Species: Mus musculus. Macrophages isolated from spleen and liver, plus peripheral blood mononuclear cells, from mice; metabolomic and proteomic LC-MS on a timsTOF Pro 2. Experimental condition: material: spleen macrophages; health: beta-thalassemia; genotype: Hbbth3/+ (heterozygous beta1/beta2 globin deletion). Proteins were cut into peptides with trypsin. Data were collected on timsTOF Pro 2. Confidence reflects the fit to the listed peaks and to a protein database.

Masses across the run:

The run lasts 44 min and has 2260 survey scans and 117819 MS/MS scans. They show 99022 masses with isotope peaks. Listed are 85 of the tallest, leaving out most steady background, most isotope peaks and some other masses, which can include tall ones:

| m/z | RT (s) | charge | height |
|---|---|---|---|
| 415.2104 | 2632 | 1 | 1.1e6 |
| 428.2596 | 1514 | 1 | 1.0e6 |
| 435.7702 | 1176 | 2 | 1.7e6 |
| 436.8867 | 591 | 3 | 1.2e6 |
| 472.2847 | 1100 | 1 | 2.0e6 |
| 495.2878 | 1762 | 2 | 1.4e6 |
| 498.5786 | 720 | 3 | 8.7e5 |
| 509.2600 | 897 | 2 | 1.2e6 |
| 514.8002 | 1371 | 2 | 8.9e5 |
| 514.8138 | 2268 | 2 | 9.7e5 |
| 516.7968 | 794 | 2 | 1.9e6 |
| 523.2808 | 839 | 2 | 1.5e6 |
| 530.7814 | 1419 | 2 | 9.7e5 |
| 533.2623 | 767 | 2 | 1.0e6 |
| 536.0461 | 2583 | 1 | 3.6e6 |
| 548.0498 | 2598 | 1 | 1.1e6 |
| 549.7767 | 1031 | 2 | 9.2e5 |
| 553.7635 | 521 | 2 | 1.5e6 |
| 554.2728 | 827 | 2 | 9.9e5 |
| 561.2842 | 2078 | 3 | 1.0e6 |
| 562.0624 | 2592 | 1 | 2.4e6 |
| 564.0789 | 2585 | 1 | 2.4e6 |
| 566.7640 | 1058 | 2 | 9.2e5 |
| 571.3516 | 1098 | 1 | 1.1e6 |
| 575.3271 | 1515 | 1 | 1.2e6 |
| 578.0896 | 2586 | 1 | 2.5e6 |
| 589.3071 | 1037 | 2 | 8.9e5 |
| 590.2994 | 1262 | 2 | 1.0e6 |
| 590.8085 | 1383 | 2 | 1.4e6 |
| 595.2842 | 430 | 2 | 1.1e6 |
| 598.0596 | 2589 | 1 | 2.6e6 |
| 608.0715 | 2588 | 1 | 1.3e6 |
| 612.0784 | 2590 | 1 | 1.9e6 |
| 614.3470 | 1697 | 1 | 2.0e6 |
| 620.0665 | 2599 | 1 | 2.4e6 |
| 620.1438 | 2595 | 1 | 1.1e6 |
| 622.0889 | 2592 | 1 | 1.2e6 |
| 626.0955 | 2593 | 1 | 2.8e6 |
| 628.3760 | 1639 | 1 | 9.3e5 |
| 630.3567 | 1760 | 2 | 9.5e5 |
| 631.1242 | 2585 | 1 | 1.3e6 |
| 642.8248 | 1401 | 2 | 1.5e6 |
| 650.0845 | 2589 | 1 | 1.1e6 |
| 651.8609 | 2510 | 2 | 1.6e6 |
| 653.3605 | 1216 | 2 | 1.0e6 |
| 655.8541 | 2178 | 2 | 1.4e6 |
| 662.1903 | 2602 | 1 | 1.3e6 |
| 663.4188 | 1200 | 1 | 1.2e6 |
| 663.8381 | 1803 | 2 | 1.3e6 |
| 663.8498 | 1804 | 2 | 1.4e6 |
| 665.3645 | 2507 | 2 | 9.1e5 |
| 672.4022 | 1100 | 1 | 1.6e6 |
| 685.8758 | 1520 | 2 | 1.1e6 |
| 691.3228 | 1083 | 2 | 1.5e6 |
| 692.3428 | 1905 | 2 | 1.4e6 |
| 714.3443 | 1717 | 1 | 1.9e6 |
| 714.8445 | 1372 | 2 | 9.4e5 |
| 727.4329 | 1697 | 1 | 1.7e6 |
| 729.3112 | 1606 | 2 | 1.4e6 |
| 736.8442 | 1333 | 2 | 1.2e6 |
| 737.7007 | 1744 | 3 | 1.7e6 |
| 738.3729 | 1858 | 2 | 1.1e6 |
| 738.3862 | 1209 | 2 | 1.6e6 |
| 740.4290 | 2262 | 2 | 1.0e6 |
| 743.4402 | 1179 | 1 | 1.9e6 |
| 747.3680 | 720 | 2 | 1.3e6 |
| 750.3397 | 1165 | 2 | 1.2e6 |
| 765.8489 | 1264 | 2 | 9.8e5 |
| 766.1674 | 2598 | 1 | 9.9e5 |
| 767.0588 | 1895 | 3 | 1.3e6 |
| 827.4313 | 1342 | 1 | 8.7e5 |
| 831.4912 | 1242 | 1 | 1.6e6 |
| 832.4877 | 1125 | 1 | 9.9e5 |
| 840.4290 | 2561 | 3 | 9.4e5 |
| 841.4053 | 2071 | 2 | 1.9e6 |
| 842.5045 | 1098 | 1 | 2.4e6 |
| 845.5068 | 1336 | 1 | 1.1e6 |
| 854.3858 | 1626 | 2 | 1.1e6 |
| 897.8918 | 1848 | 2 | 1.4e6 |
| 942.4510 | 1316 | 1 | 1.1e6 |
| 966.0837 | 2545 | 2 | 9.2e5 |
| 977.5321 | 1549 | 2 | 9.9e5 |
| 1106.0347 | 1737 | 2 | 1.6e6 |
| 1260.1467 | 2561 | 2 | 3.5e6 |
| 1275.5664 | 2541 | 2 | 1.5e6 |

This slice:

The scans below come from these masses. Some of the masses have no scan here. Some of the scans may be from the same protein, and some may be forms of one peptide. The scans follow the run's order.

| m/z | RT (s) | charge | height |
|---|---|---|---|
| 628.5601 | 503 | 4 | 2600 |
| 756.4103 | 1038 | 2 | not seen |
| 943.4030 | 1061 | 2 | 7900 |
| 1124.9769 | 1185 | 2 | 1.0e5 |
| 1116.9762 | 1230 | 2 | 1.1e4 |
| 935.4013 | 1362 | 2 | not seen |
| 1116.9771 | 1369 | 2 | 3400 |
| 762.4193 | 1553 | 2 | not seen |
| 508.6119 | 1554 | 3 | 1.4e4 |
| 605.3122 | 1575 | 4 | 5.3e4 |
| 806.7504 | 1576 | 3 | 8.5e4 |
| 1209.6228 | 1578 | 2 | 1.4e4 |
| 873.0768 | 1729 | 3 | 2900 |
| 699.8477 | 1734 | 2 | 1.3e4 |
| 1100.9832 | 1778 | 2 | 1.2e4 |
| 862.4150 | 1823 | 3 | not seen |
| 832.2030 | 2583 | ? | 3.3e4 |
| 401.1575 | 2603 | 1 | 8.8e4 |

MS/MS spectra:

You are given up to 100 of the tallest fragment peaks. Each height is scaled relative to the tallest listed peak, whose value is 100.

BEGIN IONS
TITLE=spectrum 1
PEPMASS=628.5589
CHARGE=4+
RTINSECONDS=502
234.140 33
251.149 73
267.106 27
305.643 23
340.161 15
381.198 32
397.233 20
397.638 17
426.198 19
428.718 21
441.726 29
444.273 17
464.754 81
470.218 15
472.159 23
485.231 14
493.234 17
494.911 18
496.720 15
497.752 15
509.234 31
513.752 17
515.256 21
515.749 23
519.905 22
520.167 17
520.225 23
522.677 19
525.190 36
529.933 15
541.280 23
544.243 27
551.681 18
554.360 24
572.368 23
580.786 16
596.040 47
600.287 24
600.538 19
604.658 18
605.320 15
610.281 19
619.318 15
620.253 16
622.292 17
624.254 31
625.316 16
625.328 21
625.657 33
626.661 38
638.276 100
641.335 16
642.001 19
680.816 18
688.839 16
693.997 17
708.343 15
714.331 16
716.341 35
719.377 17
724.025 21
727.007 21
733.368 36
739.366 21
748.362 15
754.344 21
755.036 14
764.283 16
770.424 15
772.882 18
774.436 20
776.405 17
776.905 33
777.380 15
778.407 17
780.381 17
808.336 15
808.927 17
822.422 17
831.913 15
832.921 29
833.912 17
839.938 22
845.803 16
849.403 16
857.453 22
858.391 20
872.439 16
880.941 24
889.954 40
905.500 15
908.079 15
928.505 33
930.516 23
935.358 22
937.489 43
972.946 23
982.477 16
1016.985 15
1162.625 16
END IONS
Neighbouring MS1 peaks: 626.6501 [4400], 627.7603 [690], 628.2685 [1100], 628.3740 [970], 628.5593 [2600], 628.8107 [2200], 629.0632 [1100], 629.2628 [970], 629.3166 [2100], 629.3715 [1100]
Candidates, best first:
1) LHEEEPPQNM[+15.9949]KPHPGSDKPLSK - 99%
Source protein: Eukaryotic translation initiation factor 2A (Eif2a, Q8BJW6)
Identified fragments:
mz,ion
234.140,y2+
444.273,y4+
572.368,y5+
774.436,y7+
928.505,y9+
464.754,y9++
1162.625,y11+
719.377,y13++
776.405,y14++
937.489,y17++
625.328,y17+++
600.287,y21++++
251.149,b2+
509.234,b4+
638.276,b5+
554.360,y5-H2O+
831.913,y15-NH3++
610.281,a5+
340.161,internal-PQN
485.231,internal-PGSDK
525.190,internal-HEEE
600.538,y21++++ M+1
625.657,y17+++ M+1

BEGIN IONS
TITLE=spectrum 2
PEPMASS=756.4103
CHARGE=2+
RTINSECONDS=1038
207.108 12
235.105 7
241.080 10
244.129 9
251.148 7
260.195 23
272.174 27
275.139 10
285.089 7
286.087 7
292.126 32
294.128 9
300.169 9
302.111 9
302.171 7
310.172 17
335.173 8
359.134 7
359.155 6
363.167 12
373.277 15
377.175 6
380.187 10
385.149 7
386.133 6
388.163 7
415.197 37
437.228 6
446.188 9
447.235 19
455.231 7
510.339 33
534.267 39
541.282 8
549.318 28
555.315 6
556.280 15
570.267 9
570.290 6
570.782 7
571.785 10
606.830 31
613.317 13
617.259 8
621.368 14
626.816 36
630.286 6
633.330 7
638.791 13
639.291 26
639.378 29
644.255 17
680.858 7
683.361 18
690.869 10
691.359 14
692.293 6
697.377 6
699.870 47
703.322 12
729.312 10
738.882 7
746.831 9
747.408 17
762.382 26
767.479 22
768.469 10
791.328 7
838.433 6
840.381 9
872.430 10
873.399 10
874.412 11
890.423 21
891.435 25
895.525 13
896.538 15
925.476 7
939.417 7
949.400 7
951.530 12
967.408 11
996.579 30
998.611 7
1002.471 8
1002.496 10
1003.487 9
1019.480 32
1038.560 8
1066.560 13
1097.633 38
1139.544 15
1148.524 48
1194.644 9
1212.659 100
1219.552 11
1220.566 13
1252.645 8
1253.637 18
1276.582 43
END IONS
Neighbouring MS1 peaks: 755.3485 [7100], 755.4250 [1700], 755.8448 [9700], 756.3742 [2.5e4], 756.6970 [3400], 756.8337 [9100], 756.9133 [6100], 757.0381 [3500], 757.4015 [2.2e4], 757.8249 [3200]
Candidates, best first:
1) IWDTTQKEHLLK - 99%
Source protein: WD repeat-containing protein 1 (Wdr1, O88342)
Identified fragments:
mz,ion
260.195,y2+
373.277,y3+
510.339,y4+
639.378,y5+
767.479,y6+
895.525,y7+
996.579,y8+
1097.633,y9+
549.318,y9++
1212.659,y10+
606.830,y10++
699.870,y11++
300.169,b2+
415.197,b3+
437.228,b7++
1002.496,b8+
1139.544,b9+
570.267,b9++
1252.645,b10+
626.816,b10++
683.361,b11++
621.368,y5-H2O+
1194.644,y10-H2O+
690.869,y11-H2O++
691.359,y11-NH3++
272.174,a2+
747.408,prec-H2O++
251.148,internal-HL
302.111,internal-WD
446.188,internal-DTTQ
Likely co-fragmented peptide: SFGAEEQEVSHYK/2 at m/z 755.84, with b2+ 235.105, b3+ 292.126, b4+ 363.167, y3+ 447.235, y4+ 534.267, y5+ 633.330, y8+ 1019.480, y9+ 1148.524, y10+ 1219.552, y11+ 1276.582

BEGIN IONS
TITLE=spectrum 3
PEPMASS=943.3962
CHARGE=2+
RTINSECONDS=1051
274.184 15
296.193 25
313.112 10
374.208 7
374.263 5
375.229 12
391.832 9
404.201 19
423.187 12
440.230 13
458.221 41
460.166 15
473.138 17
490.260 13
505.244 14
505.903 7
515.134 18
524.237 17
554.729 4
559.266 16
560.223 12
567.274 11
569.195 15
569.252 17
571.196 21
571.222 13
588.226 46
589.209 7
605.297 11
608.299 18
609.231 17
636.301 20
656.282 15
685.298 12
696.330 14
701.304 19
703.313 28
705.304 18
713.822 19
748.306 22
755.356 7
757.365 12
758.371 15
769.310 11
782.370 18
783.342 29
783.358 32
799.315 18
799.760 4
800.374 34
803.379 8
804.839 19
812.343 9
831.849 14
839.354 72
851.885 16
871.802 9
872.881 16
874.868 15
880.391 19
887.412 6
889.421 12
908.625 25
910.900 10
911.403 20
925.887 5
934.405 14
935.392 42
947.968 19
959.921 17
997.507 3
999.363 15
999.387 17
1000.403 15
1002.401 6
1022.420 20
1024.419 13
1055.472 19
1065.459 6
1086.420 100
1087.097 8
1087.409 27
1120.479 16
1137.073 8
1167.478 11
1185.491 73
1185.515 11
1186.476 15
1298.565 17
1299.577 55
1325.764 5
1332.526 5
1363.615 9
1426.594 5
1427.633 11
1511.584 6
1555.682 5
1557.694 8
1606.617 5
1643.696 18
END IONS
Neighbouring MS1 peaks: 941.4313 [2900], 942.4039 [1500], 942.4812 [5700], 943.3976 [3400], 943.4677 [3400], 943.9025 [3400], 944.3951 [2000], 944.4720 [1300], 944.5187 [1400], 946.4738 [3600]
Candidates, best first:
1) NESEQLVSC[+57.0215]SM[+15.9949]DDTVR - 99%
Source protein: WD repeat-containing protein 1 (Wdr1, O88342)
Identified fragments:
mz,ion
274.184,y2+
375.229,y3+
490.260,y4+
605.297,y5+
839.354,y7+
999.387,y8+
1086.420,y9+
1185.491,y10+
1298.565,y11+
713.822,y12++
1555.682,y13+
460.166,b4+
588.226,b5+
701.304,b6+
800.374,b7+
887.412,b8+
1511.584,b13+
935.392,y8-CH4SO+
1022.420,y9-CH4SO+
1167.478,y10-H2O+
705.304,y12-NH3++
313.112,b3-H2O+
571.196,b5-NH3+
782.370,b7-H2O+
783.358,b7-NH3+
911.403,prec-CH4SO++
934.405,prec-H2O++
458.221,internal-SEQL

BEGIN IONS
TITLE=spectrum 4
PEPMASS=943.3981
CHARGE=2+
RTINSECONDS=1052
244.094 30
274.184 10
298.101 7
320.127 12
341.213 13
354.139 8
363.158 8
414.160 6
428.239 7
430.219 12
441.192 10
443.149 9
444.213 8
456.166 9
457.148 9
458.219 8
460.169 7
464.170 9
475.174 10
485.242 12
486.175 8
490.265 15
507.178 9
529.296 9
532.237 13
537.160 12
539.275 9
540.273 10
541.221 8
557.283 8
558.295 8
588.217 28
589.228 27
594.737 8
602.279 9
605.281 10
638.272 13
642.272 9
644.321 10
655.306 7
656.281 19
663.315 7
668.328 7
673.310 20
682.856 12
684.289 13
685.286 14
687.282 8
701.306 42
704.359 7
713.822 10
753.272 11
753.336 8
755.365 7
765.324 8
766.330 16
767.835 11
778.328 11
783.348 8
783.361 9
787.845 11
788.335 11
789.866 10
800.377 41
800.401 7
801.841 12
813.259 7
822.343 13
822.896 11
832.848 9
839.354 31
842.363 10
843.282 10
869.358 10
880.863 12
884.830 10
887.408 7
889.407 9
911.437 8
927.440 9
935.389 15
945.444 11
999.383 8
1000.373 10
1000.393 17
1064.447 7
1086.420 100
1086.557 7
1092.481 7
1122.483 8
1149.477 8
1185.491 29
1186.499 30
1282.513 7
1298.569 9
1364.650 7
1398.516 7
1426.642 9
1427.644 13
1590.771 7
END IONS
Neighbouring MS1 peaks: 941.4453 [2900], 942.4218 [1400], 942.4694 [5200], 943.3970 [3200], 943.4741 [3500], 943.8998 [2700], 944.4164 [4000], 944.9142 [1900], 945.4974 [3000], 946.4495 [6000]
Same precursor as scan 3 and at about the same time. The peaks in common include that scan's y2+, y4+, y7+, y8+, y9+, y10+, y11+ and y12++.
Candidates, best first:
1) NESEQLVSC[+57.0215]SM[+15.9949]DDTVR - 99%
Source protein: WD repeat-containing protein 1 (Wdr1, O88342)
Identified fragments:
mz,ion
274.184,y2+
490.265,y4+
605.281,y5+
839.354,y7+
999.383,y8+
1086.420,y9+
1185.491,y10+
1298.569,y11+
1426.642,y12+
713.822,y12++
778.328,y13++
244.094,b2+
460.169,b4+
588.217,b5+
701.306,b6+
800.377,b7+
887.408,b8+
822.343,y7-NH3+
935.389,y8-CH4SO+
443.149,b4-NH3+
684.289,b6-NH3+
783.348,b7-NH3+
673.310,a6+
1186.499,y10+ M+1
1427.644,y12+ M+1

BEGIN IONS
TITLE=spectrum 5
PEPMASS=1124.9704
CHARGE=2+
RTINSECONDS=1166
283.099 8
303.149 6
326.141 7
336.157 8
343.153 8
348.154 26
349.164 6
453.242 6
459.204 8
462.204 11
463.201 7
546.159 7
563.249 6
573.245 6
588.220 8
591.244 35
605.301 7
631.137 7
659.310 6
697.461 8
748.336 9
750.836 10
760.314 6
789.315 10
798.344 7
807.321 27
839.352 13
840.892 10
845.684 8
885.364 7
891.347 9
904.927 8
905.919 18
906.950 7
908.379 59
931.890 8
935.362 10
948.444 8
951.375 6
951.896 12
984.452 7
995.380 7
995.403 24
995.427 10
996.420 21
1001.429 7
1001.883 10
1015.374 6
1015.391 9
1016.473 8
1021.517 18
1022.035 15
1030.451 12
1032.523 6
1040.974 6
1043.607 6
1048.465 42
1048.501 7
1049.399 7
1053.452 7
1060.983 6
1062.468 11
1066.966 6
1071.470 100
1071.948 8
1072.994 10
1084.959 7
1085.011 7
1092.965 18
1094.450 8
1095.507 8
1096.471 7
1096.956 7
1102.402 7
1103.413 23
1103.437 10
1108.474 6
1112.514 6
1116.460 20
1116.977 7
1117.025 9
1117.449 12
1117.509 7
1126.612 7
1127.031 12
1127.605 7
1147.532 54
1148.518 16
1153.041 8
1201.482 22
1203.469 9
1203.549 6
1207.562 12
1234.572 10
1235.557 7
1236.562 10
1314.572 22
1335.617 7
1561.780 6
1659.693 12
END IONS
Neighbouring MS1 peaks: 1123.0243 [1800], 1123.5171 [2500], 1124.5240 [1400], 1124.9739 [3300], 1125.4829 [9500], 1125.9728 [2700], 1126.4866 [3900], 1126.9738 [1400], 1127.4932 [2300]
Candidates, best first:
1) M[+15.9949]TVNESEQLVSC[+57.0215]SM[+31.9898]DDTVR - 85%
Source protein: WD repeat-containing protein 1 (Wdr1, O88342)
Identified fragments:
mz,ion
605.301,y5+
1015.374,y8+
1102.402,y9+
1201.482,y10+
1314.572,y11+
348.154,b3+
462.204,b4+
591.244,b5+
807.321,b7+
935.362,b8+
1048.465,b9+
1147.532,b10+
1234.572,b11+
885.364,y15-H2O++
573.245,b5-H2O+
789.315,b7-H2O+
1030.451,b9-H2O+
563.249,a5+
1116.460,prec-NH3++

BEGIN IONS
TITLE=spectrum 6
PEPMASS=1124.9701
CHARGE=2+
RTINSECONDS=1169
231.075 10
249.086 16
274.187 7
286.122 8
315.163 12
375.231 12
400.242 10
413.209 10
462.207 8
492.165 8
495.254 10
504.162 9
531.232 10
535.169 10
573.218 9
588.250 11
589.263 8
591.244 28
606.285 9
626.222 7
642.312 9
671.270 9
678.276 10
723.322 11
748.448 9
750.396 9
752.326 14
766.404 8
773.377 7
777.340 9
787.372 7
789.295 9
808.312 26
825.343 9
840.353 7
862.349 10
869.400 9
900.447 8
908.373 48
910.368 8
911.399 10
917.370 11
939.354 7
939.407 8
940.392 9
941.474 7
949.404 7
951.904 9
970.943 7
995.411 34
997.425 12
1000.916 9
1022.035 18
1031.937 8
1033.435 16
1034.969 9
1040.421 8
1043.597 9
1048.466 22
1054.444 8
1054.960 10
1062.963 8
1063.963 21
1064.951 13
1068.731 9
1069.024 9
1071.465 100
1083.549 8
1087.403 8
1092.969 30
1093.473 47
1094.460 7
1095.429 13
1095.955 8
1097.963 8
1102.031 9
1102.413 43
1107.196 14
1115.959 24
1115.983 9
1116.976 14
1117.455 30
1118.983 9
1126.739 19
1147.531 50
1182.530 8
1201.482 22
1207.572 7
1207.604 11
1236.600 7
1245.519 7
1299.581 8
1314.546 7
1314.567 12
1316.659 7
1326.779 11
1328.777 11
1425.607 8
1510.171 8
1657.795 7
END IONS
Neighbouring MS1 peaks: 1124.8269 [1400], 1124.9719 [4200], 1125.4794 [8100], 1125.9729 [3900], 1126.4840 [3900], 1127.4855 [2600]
Same precursor as scan 5 and at about the same time. The peaks in common include that scan's b5+, b9+, b10+, y9+, y10+ and y11+.
Candidates, best first:
1) M[+15.9949]TVNESEQLVSC[+57.0215]SM[+31.9898]DDTVR - 85%
Source protein: WD repeat-containing protein 1 (Wdr1, O88342)
Identified fragments:
mz,ion
274.187,y2+
375.231,y3+
1102.413,y9+
1201.482,y10+
1314.567,y11+
591.244,b5+
678.276,b6+
1048.466,b9+
1147.531,b10+
1425.607,y12-NH3+
917.370,b8-H2O+
1092.969,prec-CH4SO++
1115.959,prec-H2O++
1093.473,prec-CH4SO++ M+1

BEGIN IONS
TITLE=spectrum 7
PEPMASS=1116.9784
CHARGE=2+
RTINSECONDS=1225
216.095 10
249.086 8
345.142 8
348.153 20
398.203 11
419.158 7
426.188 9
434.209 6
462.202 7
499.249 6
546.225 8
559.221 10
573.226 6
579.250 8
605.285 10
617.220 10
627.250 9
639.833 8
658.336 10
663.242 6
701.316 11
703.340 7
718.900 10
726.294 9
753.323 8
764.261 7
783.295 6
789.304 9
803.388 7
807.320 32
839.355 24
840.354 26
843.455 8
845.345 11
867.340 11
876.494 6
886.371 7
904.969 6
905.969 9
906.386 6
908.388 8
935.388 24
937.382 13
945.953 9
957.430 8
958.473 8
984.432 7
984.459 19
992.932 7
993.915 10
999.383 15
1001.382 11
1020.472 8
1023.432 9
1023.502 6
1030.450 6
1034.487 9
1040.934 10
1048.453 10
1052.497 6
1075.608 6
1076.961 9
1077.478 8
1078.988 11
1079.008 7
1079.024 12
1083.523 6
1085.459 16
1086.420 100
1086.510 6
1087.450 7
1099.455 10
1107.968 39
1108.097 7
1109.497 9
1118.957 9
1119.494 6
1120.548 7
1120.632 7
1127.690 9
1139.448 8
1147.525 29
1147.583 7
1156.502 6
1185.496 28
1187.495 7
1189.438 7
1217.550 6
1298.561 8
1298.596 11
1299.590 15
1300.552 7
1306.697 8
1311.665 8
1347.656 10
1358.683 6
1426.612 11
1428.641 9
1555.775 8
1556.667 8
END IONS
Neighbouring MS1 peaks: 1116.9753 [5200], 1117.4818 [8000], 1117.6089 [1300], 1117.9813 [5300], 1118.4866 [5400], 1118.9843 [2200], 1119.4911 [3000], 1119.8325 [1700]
Compared with scan 6, the neutral mass is about 15.98 Da lighter. Recurring here: scan 6's b9+ and b10+. Shifted by that mass: that scan's y9+ to 1086.420, y10+ to 1185.496, y11+ to 1298.561.
Candidates, best first:
1) M[+15.9949]TVNESEQLVSC[+57.0215]SM[+15.9949]DDTVR - 99%
Source protein: WD repeat-containing protein 1 (Wdr1, O88342)
Identified fragments:
mz,ion
605.285,y5+
839.355,y7+
999.383,y8+
1086.420,y9+
1185.496,y10+
1298.561,y11+
1426.612,y12+
886.371,y15++
992.932,y17++
249.086,b2+
348.153,b3+
462.202,b4+
807.320,b7+
935.388,b8+
1048.453,b9+
1147.525,b10+
984.432,y17-NH3++
398.203,b4-CH4SO+
573.226,b5-H2O+
789.304,b7-H2O+
984.459,b9-CH4SO+
1030.450,b9-H2O+
1083.523,b10-CH4SO+
1217.550,b11-NH3+
1107.968,prec-H2O++
840.354,y7+ M+1

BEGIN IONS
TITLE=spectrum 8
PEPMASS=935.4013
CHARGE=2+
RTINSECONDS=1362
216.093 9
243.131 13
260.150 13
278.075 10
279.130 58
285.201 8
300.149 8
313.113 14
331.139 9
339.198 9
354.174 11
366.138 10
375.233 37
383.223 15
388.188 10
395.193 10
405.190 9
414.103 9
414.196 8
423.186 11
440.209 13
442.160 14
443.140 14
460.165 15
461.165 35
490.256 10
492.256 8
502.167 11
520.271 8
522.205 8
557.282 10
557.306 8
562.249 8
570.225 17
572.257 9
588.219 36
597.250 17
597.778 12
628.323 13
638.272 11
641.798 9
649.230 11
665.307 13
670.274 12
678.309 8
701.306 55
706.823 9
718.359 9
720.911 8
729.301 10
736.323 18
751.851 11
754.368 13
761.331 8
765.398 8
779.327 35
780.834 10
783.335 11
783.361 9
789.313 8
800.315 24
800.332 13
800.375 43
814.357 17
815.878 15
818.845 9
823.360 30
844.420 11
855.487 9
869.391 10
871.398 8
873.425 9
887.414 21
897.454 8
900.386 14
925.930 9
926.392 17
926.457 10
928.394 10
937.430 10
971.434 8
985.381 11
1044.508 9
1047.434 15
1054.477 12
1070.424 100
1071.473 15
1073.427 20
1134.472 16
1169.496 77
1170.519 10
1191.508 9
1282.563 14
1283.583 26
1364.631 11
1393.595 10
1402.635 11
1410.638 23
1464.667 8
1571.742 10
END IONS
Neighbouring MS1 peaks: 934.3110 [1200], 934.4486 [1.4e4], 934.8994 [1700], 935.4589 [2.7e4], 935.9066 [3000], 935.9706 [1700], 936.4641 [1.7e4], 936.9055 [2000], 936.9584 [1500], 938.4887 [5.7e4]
Compared with scan 3, this peptide measures about 15.99 Da lighter. Recurring here: scan 3's b4+, b5+, b6+, b7+, b8+, y3+ and y4+. Moved by the same mass: scan 3's y7+ to 823.360, y9+ to 1070.424, y10+ to 1169.496, y11+ to 1282.563.
Candidates, best first:
1) NESEQLVSC[+57.0215]SMDDTVR - 99%
Source protein: WD repeat-containing protein 1 (Wdr1, O88342)
Identified fragments:
mz,ion
375.233,y3+
490.256,y4+
736.323,y6+
823.360,y7+
1070.424,y9+
1169.496,y10+
1282.563,y11+
641.798,y11++
1410.638,y12+
460.165,b4+
588.219,b5+
701.306,b6+
800.375,b7+
887.414,b8+
1047.434,b9+
1134.472,b10+
1393.595,y12-NH3+
761.331,y13-H2O++
313.113,b3-H2O+
442.160,b4-H2O+
443.140,b4-NH3+
570.225,b5-H2O+
783.361,b7-NH3+
869.391,b8-H2O+
926.392,prec-H2O++

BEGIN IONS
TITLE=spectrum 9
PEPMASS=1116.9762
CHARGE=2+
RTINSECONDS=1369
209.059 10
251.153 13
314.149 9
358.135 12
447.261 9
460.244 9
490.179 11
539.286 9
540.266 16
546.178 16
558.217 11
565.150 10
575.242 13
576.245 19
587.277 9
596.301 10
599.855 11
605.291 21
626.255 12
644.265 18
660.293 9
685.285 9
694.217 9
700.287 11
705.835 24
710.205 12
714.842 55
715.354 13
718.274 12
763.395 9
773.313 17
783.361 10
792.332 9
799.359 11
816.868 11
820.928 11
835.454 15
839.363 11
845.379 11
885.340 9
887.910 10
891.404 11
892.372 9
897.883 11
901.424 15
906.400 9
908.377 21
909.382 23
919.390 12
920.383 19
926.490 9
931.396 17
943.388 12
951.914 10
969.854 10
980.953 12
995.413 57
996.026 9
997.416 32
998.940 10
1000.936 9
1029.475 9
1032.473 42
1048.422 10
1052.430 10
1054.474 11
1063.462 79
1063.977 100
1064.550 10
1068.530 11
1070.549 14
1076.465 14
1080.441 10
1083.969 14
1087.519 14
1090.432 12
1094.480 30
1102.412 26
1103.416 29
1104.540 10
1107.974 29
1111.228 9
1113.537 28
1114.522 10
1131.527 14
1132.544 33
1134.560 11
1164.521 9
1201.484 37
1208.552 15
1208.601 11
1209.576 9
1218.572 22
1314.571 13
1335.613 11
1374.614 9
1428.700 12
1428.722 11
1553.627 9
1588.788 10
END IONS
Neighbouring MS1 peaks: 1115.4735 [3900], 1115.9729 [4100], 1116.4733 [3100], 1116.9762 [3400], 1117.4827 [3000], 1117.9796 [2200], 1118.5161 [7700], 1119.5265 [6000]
Candidates, best first:
1) MTVNESEQLVSC[+57.0215]SM[+31.9898]DDTVR - 40%
Source protein: WD repeat-containing protein 1 (Wdr1, O88342), if the peptide is right
Identified fragments:
mz,ion
605.291,y5+
1102.412,y9+
1201.484,y10+
1314.571,y11+
1000.936,y17++
575.242,b5+
919.390,b8+
1032.473,b9+
1131.527,b10+
1218.572,b11+
587.277,y5-H2O+
314.149,b3-H2O+
558.217,b5-NH3+
644.265,b6-H2O+
773.313,b7-H2O+
1113.537,b10-H2O+
1114.522,b10-NH3+
1107.974,prec-H2O++
1103.416,y9+ M+1

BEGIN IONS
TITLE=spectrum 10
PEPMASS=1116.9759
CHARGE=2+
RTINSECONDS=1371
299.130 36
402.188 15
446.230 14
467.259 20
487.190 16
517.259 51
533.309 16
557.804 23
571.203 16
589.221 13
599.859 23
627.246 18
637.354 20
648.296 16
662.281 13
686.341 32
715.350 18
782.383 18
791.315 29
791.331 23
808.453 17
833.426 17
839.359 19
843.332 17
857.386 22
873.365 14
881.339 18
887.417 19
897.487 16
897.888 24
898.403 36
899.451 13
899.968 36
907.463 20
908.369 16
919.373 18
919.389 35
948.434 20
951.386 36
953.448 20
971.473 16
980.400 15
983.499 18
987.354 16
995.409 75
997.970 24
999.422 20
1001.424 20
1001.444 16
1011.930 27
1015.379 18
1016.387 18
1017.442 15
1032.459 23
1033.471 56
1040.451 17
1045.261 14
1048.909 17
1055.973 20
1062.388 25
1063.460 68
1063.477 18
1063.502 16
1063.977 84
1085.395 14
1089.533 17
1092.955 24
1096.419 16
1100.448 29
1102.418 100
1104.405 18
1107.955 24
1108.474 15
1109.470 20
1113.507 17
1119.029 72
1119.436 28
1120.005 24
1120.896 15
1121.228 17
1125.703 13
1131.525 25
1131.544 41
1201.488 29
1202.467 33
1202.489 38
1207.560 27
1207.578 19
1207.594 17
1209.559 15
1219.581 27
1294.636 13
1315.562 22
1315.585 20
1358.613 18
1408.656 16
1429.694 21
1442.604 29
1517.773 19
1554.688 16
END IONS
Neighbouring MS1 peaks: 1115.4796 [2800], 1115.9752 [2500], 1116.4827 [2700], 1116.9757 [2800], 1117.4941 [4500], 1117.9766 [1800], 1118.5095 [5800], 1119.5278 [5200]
Candidates, best first: no peptide assigned

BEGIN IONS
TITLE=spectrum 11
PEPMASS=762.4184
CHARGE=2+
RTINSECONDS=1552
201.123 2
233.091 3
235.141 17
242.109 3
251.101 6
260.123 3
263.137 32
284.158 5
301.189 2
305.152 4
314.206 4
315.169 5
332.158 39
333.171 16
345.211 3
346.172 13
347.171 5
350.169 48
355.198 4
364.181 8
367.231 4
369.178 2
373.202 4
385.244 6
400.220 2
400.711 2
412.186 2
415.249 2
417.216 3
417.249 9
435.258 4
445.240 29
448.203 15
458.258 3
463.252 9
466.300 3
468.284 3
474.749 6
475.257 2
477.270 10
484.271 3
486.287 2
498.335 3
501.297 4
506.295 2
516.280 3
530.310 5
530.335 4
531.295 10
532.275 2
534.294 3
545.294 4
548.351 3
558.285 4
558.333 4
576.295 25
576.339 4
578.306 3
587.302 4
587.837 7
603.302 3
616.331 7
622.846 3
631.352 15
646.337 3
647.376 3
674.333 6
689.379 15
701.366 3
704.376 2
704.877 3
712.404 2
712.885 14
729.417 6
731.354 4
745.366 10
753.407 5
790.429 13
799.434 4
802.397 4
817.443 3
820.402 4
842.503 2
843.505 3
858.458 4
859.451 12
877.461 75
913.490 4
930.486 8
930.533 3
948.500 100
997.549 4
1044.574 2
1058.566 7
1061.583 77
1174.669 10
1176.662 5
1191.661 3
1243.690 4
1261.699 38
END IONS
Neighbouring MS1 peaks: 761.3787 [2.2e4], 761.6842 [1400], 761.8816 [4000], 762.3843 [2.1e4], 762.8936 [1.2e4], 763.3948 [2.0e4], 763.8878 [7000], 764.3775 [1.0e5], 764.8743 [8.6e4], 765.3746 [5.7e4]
Candidates, best first:
1) VYSILASTLKDEGK - 99%
Source protein: WD repeat-containing protein 1 (Wdr1, O88342)
Identified fragments:
mz,ion
448.203,y4+
576.295,y5+
689.379,y6+
790.429,y7+
877.461,y8+
948.500,y9+
474.749,y9++
1061.583,y10+
531.295,y10++
1174.669,y11+
587.837,y11++
1261.699,y12+
631.352,y12++
712.885,y13++
263.137,b2+
350.169,b3+
463.252,b4+
576.339,b5+
647.376,b6+
1191.661,b11+
315.169,y3-H2O+
558.285,y5-H2O+
859.451,y8-H2O+
930.486,y9-H2O+
1243.690,y12-H2O+
622.846,y12-NH3++
704.376,y13-NH3++
332.158,b3-H2O+
445.240,b4-H2O+
558.333,b5-H2O+
817.443,b8-H2O+
930.533,b9-H2O+
530.310,b10-NH3++
235.141,a2+
435.258,a4+
753.407,prec-H2O++
201.123,internal-SI
233.091,internal-YS-H2O
251.101,internal-YS
260.123,internal-AST
314.206,internal-SIL
385.244,internal-SILA
458.258,internal-TLKD
477.270,internal-YSIL
704.877,y13-NH3++ M+1

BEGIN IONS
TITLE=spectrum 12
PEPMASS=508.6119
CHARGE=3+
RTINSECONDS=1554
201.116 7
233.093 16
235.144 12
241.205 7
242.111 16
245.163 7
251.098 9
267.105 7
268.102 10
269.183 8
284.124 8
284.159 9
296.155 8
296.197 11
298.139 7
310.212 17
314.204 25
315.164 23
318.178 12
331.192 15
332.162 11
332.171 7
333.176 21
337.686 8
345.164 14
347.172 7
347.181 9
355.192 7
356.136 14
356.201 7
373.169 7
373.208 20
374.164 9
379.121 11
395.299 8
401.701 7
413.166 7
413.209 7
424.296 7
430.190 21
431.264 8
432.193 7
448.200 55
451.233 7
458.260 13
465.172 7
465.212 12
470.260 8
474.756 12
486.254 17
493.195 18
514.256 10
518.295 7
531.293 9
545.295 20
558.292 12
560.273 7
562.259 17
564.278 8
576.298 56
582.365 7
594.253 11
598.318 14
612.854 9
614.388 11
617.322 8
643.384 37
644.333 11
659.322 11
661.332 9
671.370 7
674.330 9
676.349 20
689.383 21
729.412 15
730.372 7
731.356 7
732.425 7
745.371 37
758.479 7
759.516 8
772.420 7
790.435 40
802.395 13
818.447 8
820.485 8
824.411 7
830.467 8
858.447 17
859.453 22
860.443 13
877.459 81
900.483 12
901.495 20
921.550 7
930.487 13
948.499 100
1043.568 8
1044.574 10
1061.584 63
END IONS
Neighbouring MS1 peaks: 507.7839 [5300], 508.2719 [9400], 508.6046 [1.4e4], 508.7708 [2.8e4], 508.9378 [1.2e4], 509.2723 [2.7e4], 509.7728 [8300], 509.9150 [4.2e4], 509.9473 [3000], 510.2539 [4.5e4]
Same neutral mass as scan 11, in a different charge state and at about the same time. Recurring here: scan 11's y5+, y6+, y7+, y8+, y9+, y9++, y10+ and y10++.
Candidates, best first:
1) VYSILASTLKDEGK - 99%
Source protein: WD repeat-containing protein 1 (Wdr1, O88342)
Identified fragments:
mz,ion
333.176,y3+
448.200,y4+
576.298,y5+
689.383,y6+
790.435,y7+
877.459,y8+
948.499,y9+
474.756,y9++
1061.584,y10+
531.293,y10++
315.164,y3-H2O+
430.190,y4-H2O+
558.292,y5-H2O+
671.370,y6-H2O+
772.420,y7-H2O+
859.453,y8-H2O+
860.443,y8-NH3+
930.487,y9-H2O+
1043.568,y10-H2O+
332.162,b3-H2O+
235.144,a2+
296.197,internal-SIL-H2O
314.204,internal-SIL
373.169,internal-KDE
373.208,internal-LAST
458.260,internal-TLKD
486.254,internal-LKDE
1044.574,y10-H2O+ M+1

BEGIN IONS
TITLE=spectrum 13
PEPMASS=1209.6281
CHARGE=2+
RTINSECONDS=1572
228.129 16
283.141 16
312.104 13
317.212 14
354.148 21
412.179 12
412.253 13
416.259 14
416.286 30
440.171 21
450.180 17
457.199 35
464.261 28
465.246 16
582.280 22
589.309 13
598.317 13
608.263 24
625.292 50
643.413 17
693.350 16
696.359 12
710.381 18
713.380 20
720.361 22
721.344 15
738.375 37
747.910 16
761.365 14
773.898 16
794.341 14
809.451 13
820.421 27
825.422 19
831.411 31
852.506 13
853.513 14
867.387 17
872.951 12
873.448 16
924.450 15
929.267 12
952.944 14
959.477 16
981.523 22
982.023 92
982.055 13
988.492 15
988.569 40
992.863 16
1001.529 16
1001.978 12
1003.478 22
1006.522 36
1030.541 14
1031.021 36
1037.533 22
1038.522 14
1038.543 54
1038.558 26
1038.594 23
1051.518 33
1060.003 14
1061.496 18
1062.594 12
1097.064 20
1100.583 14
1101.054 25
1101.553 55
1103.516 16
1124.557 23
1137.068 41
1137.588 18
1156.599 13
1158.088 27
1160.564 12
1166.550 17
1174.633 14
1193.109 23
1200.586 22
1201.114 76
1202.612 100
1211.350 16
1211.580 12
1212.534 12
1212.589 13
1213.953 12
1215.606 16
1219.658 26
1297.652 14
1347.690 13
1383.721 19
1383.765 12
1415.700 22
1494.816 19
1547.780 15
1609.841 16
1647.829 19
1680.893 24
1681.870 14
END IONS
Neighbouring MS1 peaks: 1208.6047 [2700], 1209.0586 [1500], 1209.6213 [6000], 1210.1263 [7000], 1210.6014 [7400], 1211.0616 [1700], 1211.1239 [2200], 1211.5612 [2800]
Candidates, best first:
1) NIDNPAIADIYTEHAHQVVVAK - 99%
Source protein: WD repeat-containing protein 1 (Wdr1, O88342)
Identified fragments:
mz,ion
317.212,y3+
416.286,y4+
643.413,y6+
988.569,y9+
1494.816,y13+
747.910,y13++
1609.841,y14+
1680.893,y15+
981.523,y18++
1038.543,y19++
457.199,b4+
625.292,b6+
738.375,b7+
924.450,b9+
1037.533,b10+
1200.586,b11+
1001.978,b18++
1051.518,b19++
1101.054,b20++
1100.583,y10-NH3+
440.171,b4-NH3+
608.263,b6-NH3+
720.361,b7-H2O+
721.344,b7-NH3+
710.381,a7+
1201.114,prec-NH3++
283.141,internal-NPA
464.261,internal-HQVV
1101.553,b20++ M+1

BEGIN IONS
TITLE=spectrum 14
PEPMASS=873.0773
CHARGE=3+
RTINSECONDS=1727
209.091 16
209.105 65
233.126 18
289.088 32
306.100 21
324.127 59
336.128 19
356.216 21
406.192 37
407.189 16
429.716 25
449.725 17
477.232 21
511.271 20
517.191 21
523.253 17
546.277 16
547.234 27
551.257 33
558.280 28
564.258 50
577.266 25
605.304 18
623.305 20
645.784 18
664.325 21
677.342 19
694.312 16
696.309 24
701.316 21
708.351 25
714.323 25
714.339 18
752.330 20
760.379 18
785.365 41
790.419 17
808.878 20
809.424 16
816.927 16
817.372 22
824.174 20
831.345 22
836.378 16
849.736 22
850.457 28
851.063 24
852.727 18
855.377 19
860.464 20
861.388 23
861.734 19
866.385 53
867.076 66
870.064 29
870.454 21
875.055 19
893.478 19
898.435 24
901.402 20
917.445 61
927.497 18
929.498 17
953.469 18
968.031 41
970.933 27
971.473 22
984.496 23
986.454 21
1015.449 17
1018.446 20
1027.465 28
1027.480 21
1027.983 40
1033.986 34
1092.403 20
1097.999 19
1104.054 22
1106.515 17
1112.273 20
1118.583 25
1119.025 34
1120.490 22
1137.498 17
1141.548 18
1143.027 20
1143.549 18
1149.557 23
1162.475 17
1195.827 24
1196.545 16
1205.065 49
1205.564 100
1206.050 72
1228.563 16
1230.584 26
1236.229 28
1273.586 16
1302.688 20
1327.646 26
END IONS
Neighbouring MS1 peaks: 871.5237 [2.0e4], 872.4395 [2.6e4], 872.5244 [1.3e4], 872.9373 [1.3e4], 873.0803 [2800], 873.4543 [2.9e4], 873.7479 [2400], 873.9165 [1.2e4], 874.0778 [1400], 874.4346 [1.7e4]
Candidates, best first:
1) AHDGGIYAISW[+31.9898]SPDSTHLLSASGDK - 85%
Source protein: WD repeat-containing protein 1 (Wdr1, O88342)
Identified fragments:
mz,ion
406.192,y4+
477.232,y5+
564.258,y6+
677.342,y7+
790.419,y8+
927.497,y9+
558.280,y11++
1230.584,y12+
1327.646,y13+
664.325,y13++
1033.986,y19++
1119.025,y21++
1205.065,y23++
1273.586,y24++
209.105,b2+
324.127,b3+
551.257,b6+
714.323,b7+
785.365,b8+
898.435,b9+
449.725,b9++
645.784,b12++
694.312,b13++
970.933,b18++
1027.480,b19++
1106.515,b21++
547.234,y6-NH3+
1196.545,y23-NH3++
696.309,b7-H2O+
867.076,prec-H2O+++
1027.983,b19++ M+1
1205.564,y23++ M+1

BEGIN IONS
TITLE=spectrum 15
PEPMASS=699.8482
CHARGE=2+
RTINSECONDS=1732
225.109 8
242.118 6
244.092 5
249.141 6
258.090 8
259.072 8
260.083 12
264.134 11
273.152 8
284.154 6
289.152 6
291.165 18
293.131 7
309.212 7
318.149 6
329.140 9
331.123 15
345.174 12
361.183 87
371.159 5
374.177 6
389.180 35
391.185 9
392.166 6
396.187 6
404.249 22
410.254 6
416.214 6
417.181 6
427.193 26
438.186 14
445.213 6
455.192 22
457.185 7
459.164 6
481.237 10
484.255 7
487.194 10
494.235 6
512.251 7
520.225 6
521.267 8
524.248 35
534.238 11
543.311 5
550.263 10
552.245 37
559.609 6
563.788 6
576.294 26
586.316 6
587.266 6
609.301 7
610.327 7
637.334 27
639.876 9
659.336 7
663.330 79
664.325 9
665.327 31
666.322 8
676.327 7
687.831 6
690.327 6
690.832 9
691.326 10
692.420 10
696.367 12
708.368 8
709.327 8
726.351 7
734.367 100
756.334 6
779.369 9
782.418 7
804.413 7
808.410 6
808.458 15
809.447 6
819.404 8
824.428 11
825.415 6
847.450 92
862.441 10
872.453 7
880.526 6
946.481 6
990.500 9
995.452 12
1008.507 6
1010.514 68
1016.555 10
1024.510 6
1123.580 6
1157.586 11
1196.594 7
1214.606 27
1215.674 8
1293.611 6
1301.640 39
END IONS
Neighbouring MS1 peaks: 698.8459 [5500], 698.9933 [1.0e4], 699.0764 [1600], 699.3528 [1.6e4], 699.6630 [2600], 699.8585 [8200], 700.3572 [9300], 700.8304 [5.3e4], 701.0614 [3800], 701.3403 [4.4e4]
Candidates, best first:
1) PSGFYIASGDISGK - 99%
Source protein: WD repeat-containing protein 1 (Wdr1, O88342)
Identified fragments:
mz,ion
291.165,y3+
404.249,y4+
576.294,y6+
663.330,y7+
734.367,y8+
847.450,y9+
1010.514,y10+
1157.586,y11+
1214.606,y12+
1301.640,y13+
242.118,b3+
389.180,b4+
552.245,b5+
665.327,b6+
995.452,b10+
273.152,y3-H2O+
1196.594,y12-H2O+
534.238,b5-H2O+
524.248,a5+
637.334,a6+
690.832,prec-H2O++
691.326,prec-NH3++
331.123,internal-ASGD
455.192,internal-SGFY

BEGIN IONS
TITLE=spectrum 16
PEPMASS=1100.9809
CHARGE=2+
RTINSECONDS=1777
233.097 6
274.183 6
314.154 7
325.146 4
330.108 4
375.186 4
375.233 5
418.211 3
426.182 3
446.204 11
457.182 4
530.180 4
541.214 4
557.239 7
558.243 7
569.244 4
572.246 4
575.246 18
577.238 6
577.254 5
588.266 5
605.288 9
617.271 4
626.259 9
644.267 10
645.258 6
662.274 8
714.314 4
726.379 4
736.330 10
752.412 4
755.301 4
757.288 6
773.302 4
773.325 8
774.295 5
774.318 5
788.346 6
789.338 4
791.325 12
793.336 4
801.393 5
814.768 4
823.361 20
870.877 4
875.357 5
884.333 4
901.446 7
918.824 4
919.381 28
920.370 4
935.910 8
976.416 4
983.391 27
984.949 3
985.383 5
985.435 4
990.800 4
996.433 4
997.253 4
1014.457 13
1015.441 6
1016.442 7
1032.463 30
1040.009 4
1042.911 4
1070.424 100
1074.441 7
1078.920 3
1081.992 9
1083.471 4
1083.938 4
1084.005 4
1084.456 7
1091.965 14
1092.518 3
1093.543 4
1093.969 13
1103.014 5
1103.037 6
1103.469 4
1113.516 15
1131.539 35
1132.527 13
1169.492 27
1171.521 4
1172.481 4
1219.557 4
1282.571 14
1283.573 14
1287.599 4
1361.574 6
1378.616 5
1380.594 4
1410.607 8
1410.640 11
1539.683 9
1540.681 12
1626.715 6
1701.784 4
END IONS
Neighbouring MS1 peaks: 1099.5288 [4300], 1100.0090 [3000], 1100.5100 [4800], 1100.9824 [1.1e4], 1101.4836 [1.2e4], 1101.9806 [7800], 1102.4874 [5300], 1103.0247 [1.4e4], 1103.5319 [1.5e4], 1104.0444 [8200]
Relative to scan 8, the neutral mass is about 331.16 Da heavier. Recurring here: scan 8's y3+, y6+, y7+, y9+, y10+, y11+ and y12+. Shifted by that mass: scan 8's b4+ to 791.325 (b7+ here), b5+ to 919.381 (b8+ here), b6+ to 1032.463 (b9+ here), b7+ to 1131.539 (b10+ here), b9+ to 1378.616 (b12+ here).
Candidates, best first:
1) MTVNESEQLVSC[+57.0215]SMDDTVR - 99%
Source protein: WD repeat-containing protein 1 (Wdr1, O88342)
Identified fragments:
mz,ion
274.183,y2+
375.233,y3+
605.288,y5+
736.330,y6+
823.361,y7+
983.391,y8+
1070.424,y9+
1169.492,y10+
1282.571,y11+
1410.640,y12+
1539.683,y13+
1626.715,y14+
984.949,y17++
233.097,b2+
446.204,b4+
575.246,b5+
662.274,b6+
791.325,b7+
919.381,b8+
1032.463,b9+
1131.539,b10+
1378.616,b12+
588.266,y5-NH3+
976.416,y17-NH3++
314.154,b3-H2O+
557.239,b5-H2O+
644.267,b6-H2O+
645.258,b6-NH3+
773.302,b7-H2O+
774.295,b7-NH3+
1014.457,b9-H2O+
1015.441,b9-NH3+
1113.516,b10-H2O+
1361.574,b12-NH3+
418.211,a4+
1091.965,prec-H2O++
1016.442,b9-NH3+ M+1
1283.573,y11+ M+1
1540.681,y13+ M+1

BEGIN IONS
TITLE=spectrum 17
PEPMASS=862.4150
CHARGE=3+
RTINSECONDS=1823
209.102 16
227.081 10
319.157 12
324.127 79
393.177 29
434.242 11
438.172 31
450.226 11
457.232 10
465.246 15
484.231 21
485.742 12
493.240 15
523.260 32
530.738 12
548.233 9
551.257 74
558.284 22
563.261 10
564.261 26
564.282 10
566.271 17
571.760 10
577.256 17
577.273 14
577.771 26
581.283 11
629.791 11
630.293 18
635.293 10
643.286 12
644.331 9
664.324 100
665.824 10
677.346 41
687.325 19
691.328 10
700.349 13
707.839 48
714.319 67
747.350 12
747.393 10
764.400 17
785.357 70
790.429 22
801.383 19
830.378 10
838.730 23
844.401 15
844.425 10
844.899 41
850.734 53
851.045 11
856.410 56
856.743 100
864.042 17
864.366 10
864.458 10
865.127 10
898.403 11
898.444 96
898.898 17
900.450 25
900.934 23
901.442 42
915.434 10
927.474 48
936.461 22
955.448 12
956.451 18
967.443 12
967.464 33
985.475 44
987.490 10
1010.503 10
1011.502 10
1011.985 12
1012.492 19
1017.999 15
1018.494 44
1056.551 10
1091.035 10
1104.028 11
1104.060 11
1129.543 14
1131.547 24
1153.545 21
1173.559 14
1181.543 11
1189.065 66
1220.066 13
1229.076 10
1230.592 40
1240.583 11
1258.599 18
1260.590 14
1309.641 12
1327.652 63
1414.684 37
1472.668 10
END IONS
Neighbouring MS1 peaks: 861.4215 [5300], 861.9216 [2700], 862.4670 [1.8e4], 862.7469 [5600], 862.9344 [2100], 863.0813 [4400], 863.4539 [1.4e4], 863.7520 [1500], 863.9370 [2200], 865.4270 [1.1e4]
Compared with scan 14, this peptide measures about 31.99 Da lighter. The peaks in common include scan 14's b9+, y6+, y7+, y8+, y11++, y12+, y13+ and y13++. Moved by the same mass, divided by the ion's charge: scan 14's b12++ to 629.791, b19++ to 1011.502, y19++ to 1017.999, y23++ to 1189.065.
Candidates, best first:
1) AHDGGIYAISWSPDSTHLLSASGDK - 99%
Source protein: WD repeat-containing protein 1 (Wdr1, O88342)
Identified fragments:
mz,ion
319.157,y3+
564.261,y6+
677.346,y7+
790.429,y8+
927.474,y9+
558.284,y11++
1230.592,y12+
1327.652,y13+
664.324,y13++
1414.684,y14+
707.839,y14++
844.401,y16++
900.934,y17++
936.461,y18++
1017.999,y19++
1131.547,y22++
1189.065,y23++
838.730,y24+++
209.102,b2+
324.127,b3+
438.172,b5+
551.257,b6+
714.319,b7+
785.357,b8+
393.177,b8++
898.444,b9+
985.475,b10+
493.240,b10++
1258.599,b12+
629.791,b12++
898.403,b17++
1011.502,b19++
1220.066,b24++
1309.641,y13-H2O+
967.464,b10-H2O+
484.231,b10-H2O++
1153.545,b11-H2O+
577.273,b11-H2O++
1240.583,b12-H2O+
523.260,a6+
856.410,prec-H2O+++
856.743,prec-NH3+++
898.898,b17++ M+1
901.442,y17++ M+1

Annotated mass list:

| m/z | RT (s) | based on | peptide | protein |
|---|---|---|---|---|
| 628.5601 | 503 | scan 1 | LHEEEPPQNM[+15.9949]KPHPGSDKPLSK | Eif2a |
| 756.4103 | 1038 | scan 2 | IWDTTQKEHLLK | Wdr1 |
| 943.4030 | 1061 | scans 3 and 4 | NESEQLVSC[+57.0215]SM[+15.9949]DDTVR | Wdr1 |
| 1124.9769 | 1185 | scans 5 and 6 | M[+15.9949]TVNESEQLVSC[+57.0215]SM[+31.9898]DDTVR | Wdr1 |
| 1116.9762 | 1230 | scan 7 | M[+15.9949]TVNESEQLVSC[+57.0215]SM[+15.9949]DDTVR | Wdr1 |
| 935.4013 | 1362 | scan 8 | NESEQLVSC[+57.0215]SMDDTVR | Wdr1 |
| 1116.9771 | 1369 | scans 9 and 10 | MTVNESEQLVSC[+57.0215]SM[+31.9898]DDTVR (only a guess) | Wdr1, if the peptide is right |
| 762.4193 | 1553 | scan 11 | VYSILASTLKDEGK | Wdr1 |
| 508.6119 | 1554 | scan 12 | VYSILASTLKDEGK | Wdr1 |
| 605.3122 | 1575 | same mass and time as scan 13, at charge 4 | NIDNPAIADIYTEHAHQVVVAK | Wdr1 |
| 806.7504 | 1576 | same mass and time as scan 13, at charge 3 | NIDNPAIADIYTEHAHQVVVAK | Wdr1 |
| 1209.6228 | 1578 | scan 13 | NIDNPAIADIYTEHAHQVVVAK | Wdr1 |
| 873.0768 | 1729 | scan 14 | AHDGGIYAISW[+31.9898]SPDSTHLLSASGDK | Wdr1 |
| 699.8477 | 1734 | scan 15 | PSGFYIASGDISGK | Wdr1 |
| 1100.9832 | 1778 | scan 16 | MTVNESEQLVSC[+57.0215]SMDDTVR | Wdr1 |
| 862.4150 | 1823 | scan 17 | AHDGGIYAISWSPDSTHLLSASGDK | Wdr1 |
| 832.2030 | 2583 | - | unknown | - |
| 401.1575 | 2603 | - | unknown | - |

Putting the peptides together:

- Scans 2, 3, 4, 5, 6, 7, 8, 11, 12, 13, 14, 15, 16 and 17: 7 peptides of WD repeat-containing protein 1 (Wdr1, O88342). These scans cover residues 44-65, 68-81, 84-95, 232-256, 371-389 and 471-484 of its 606 residues. Scan 9 may belong here too.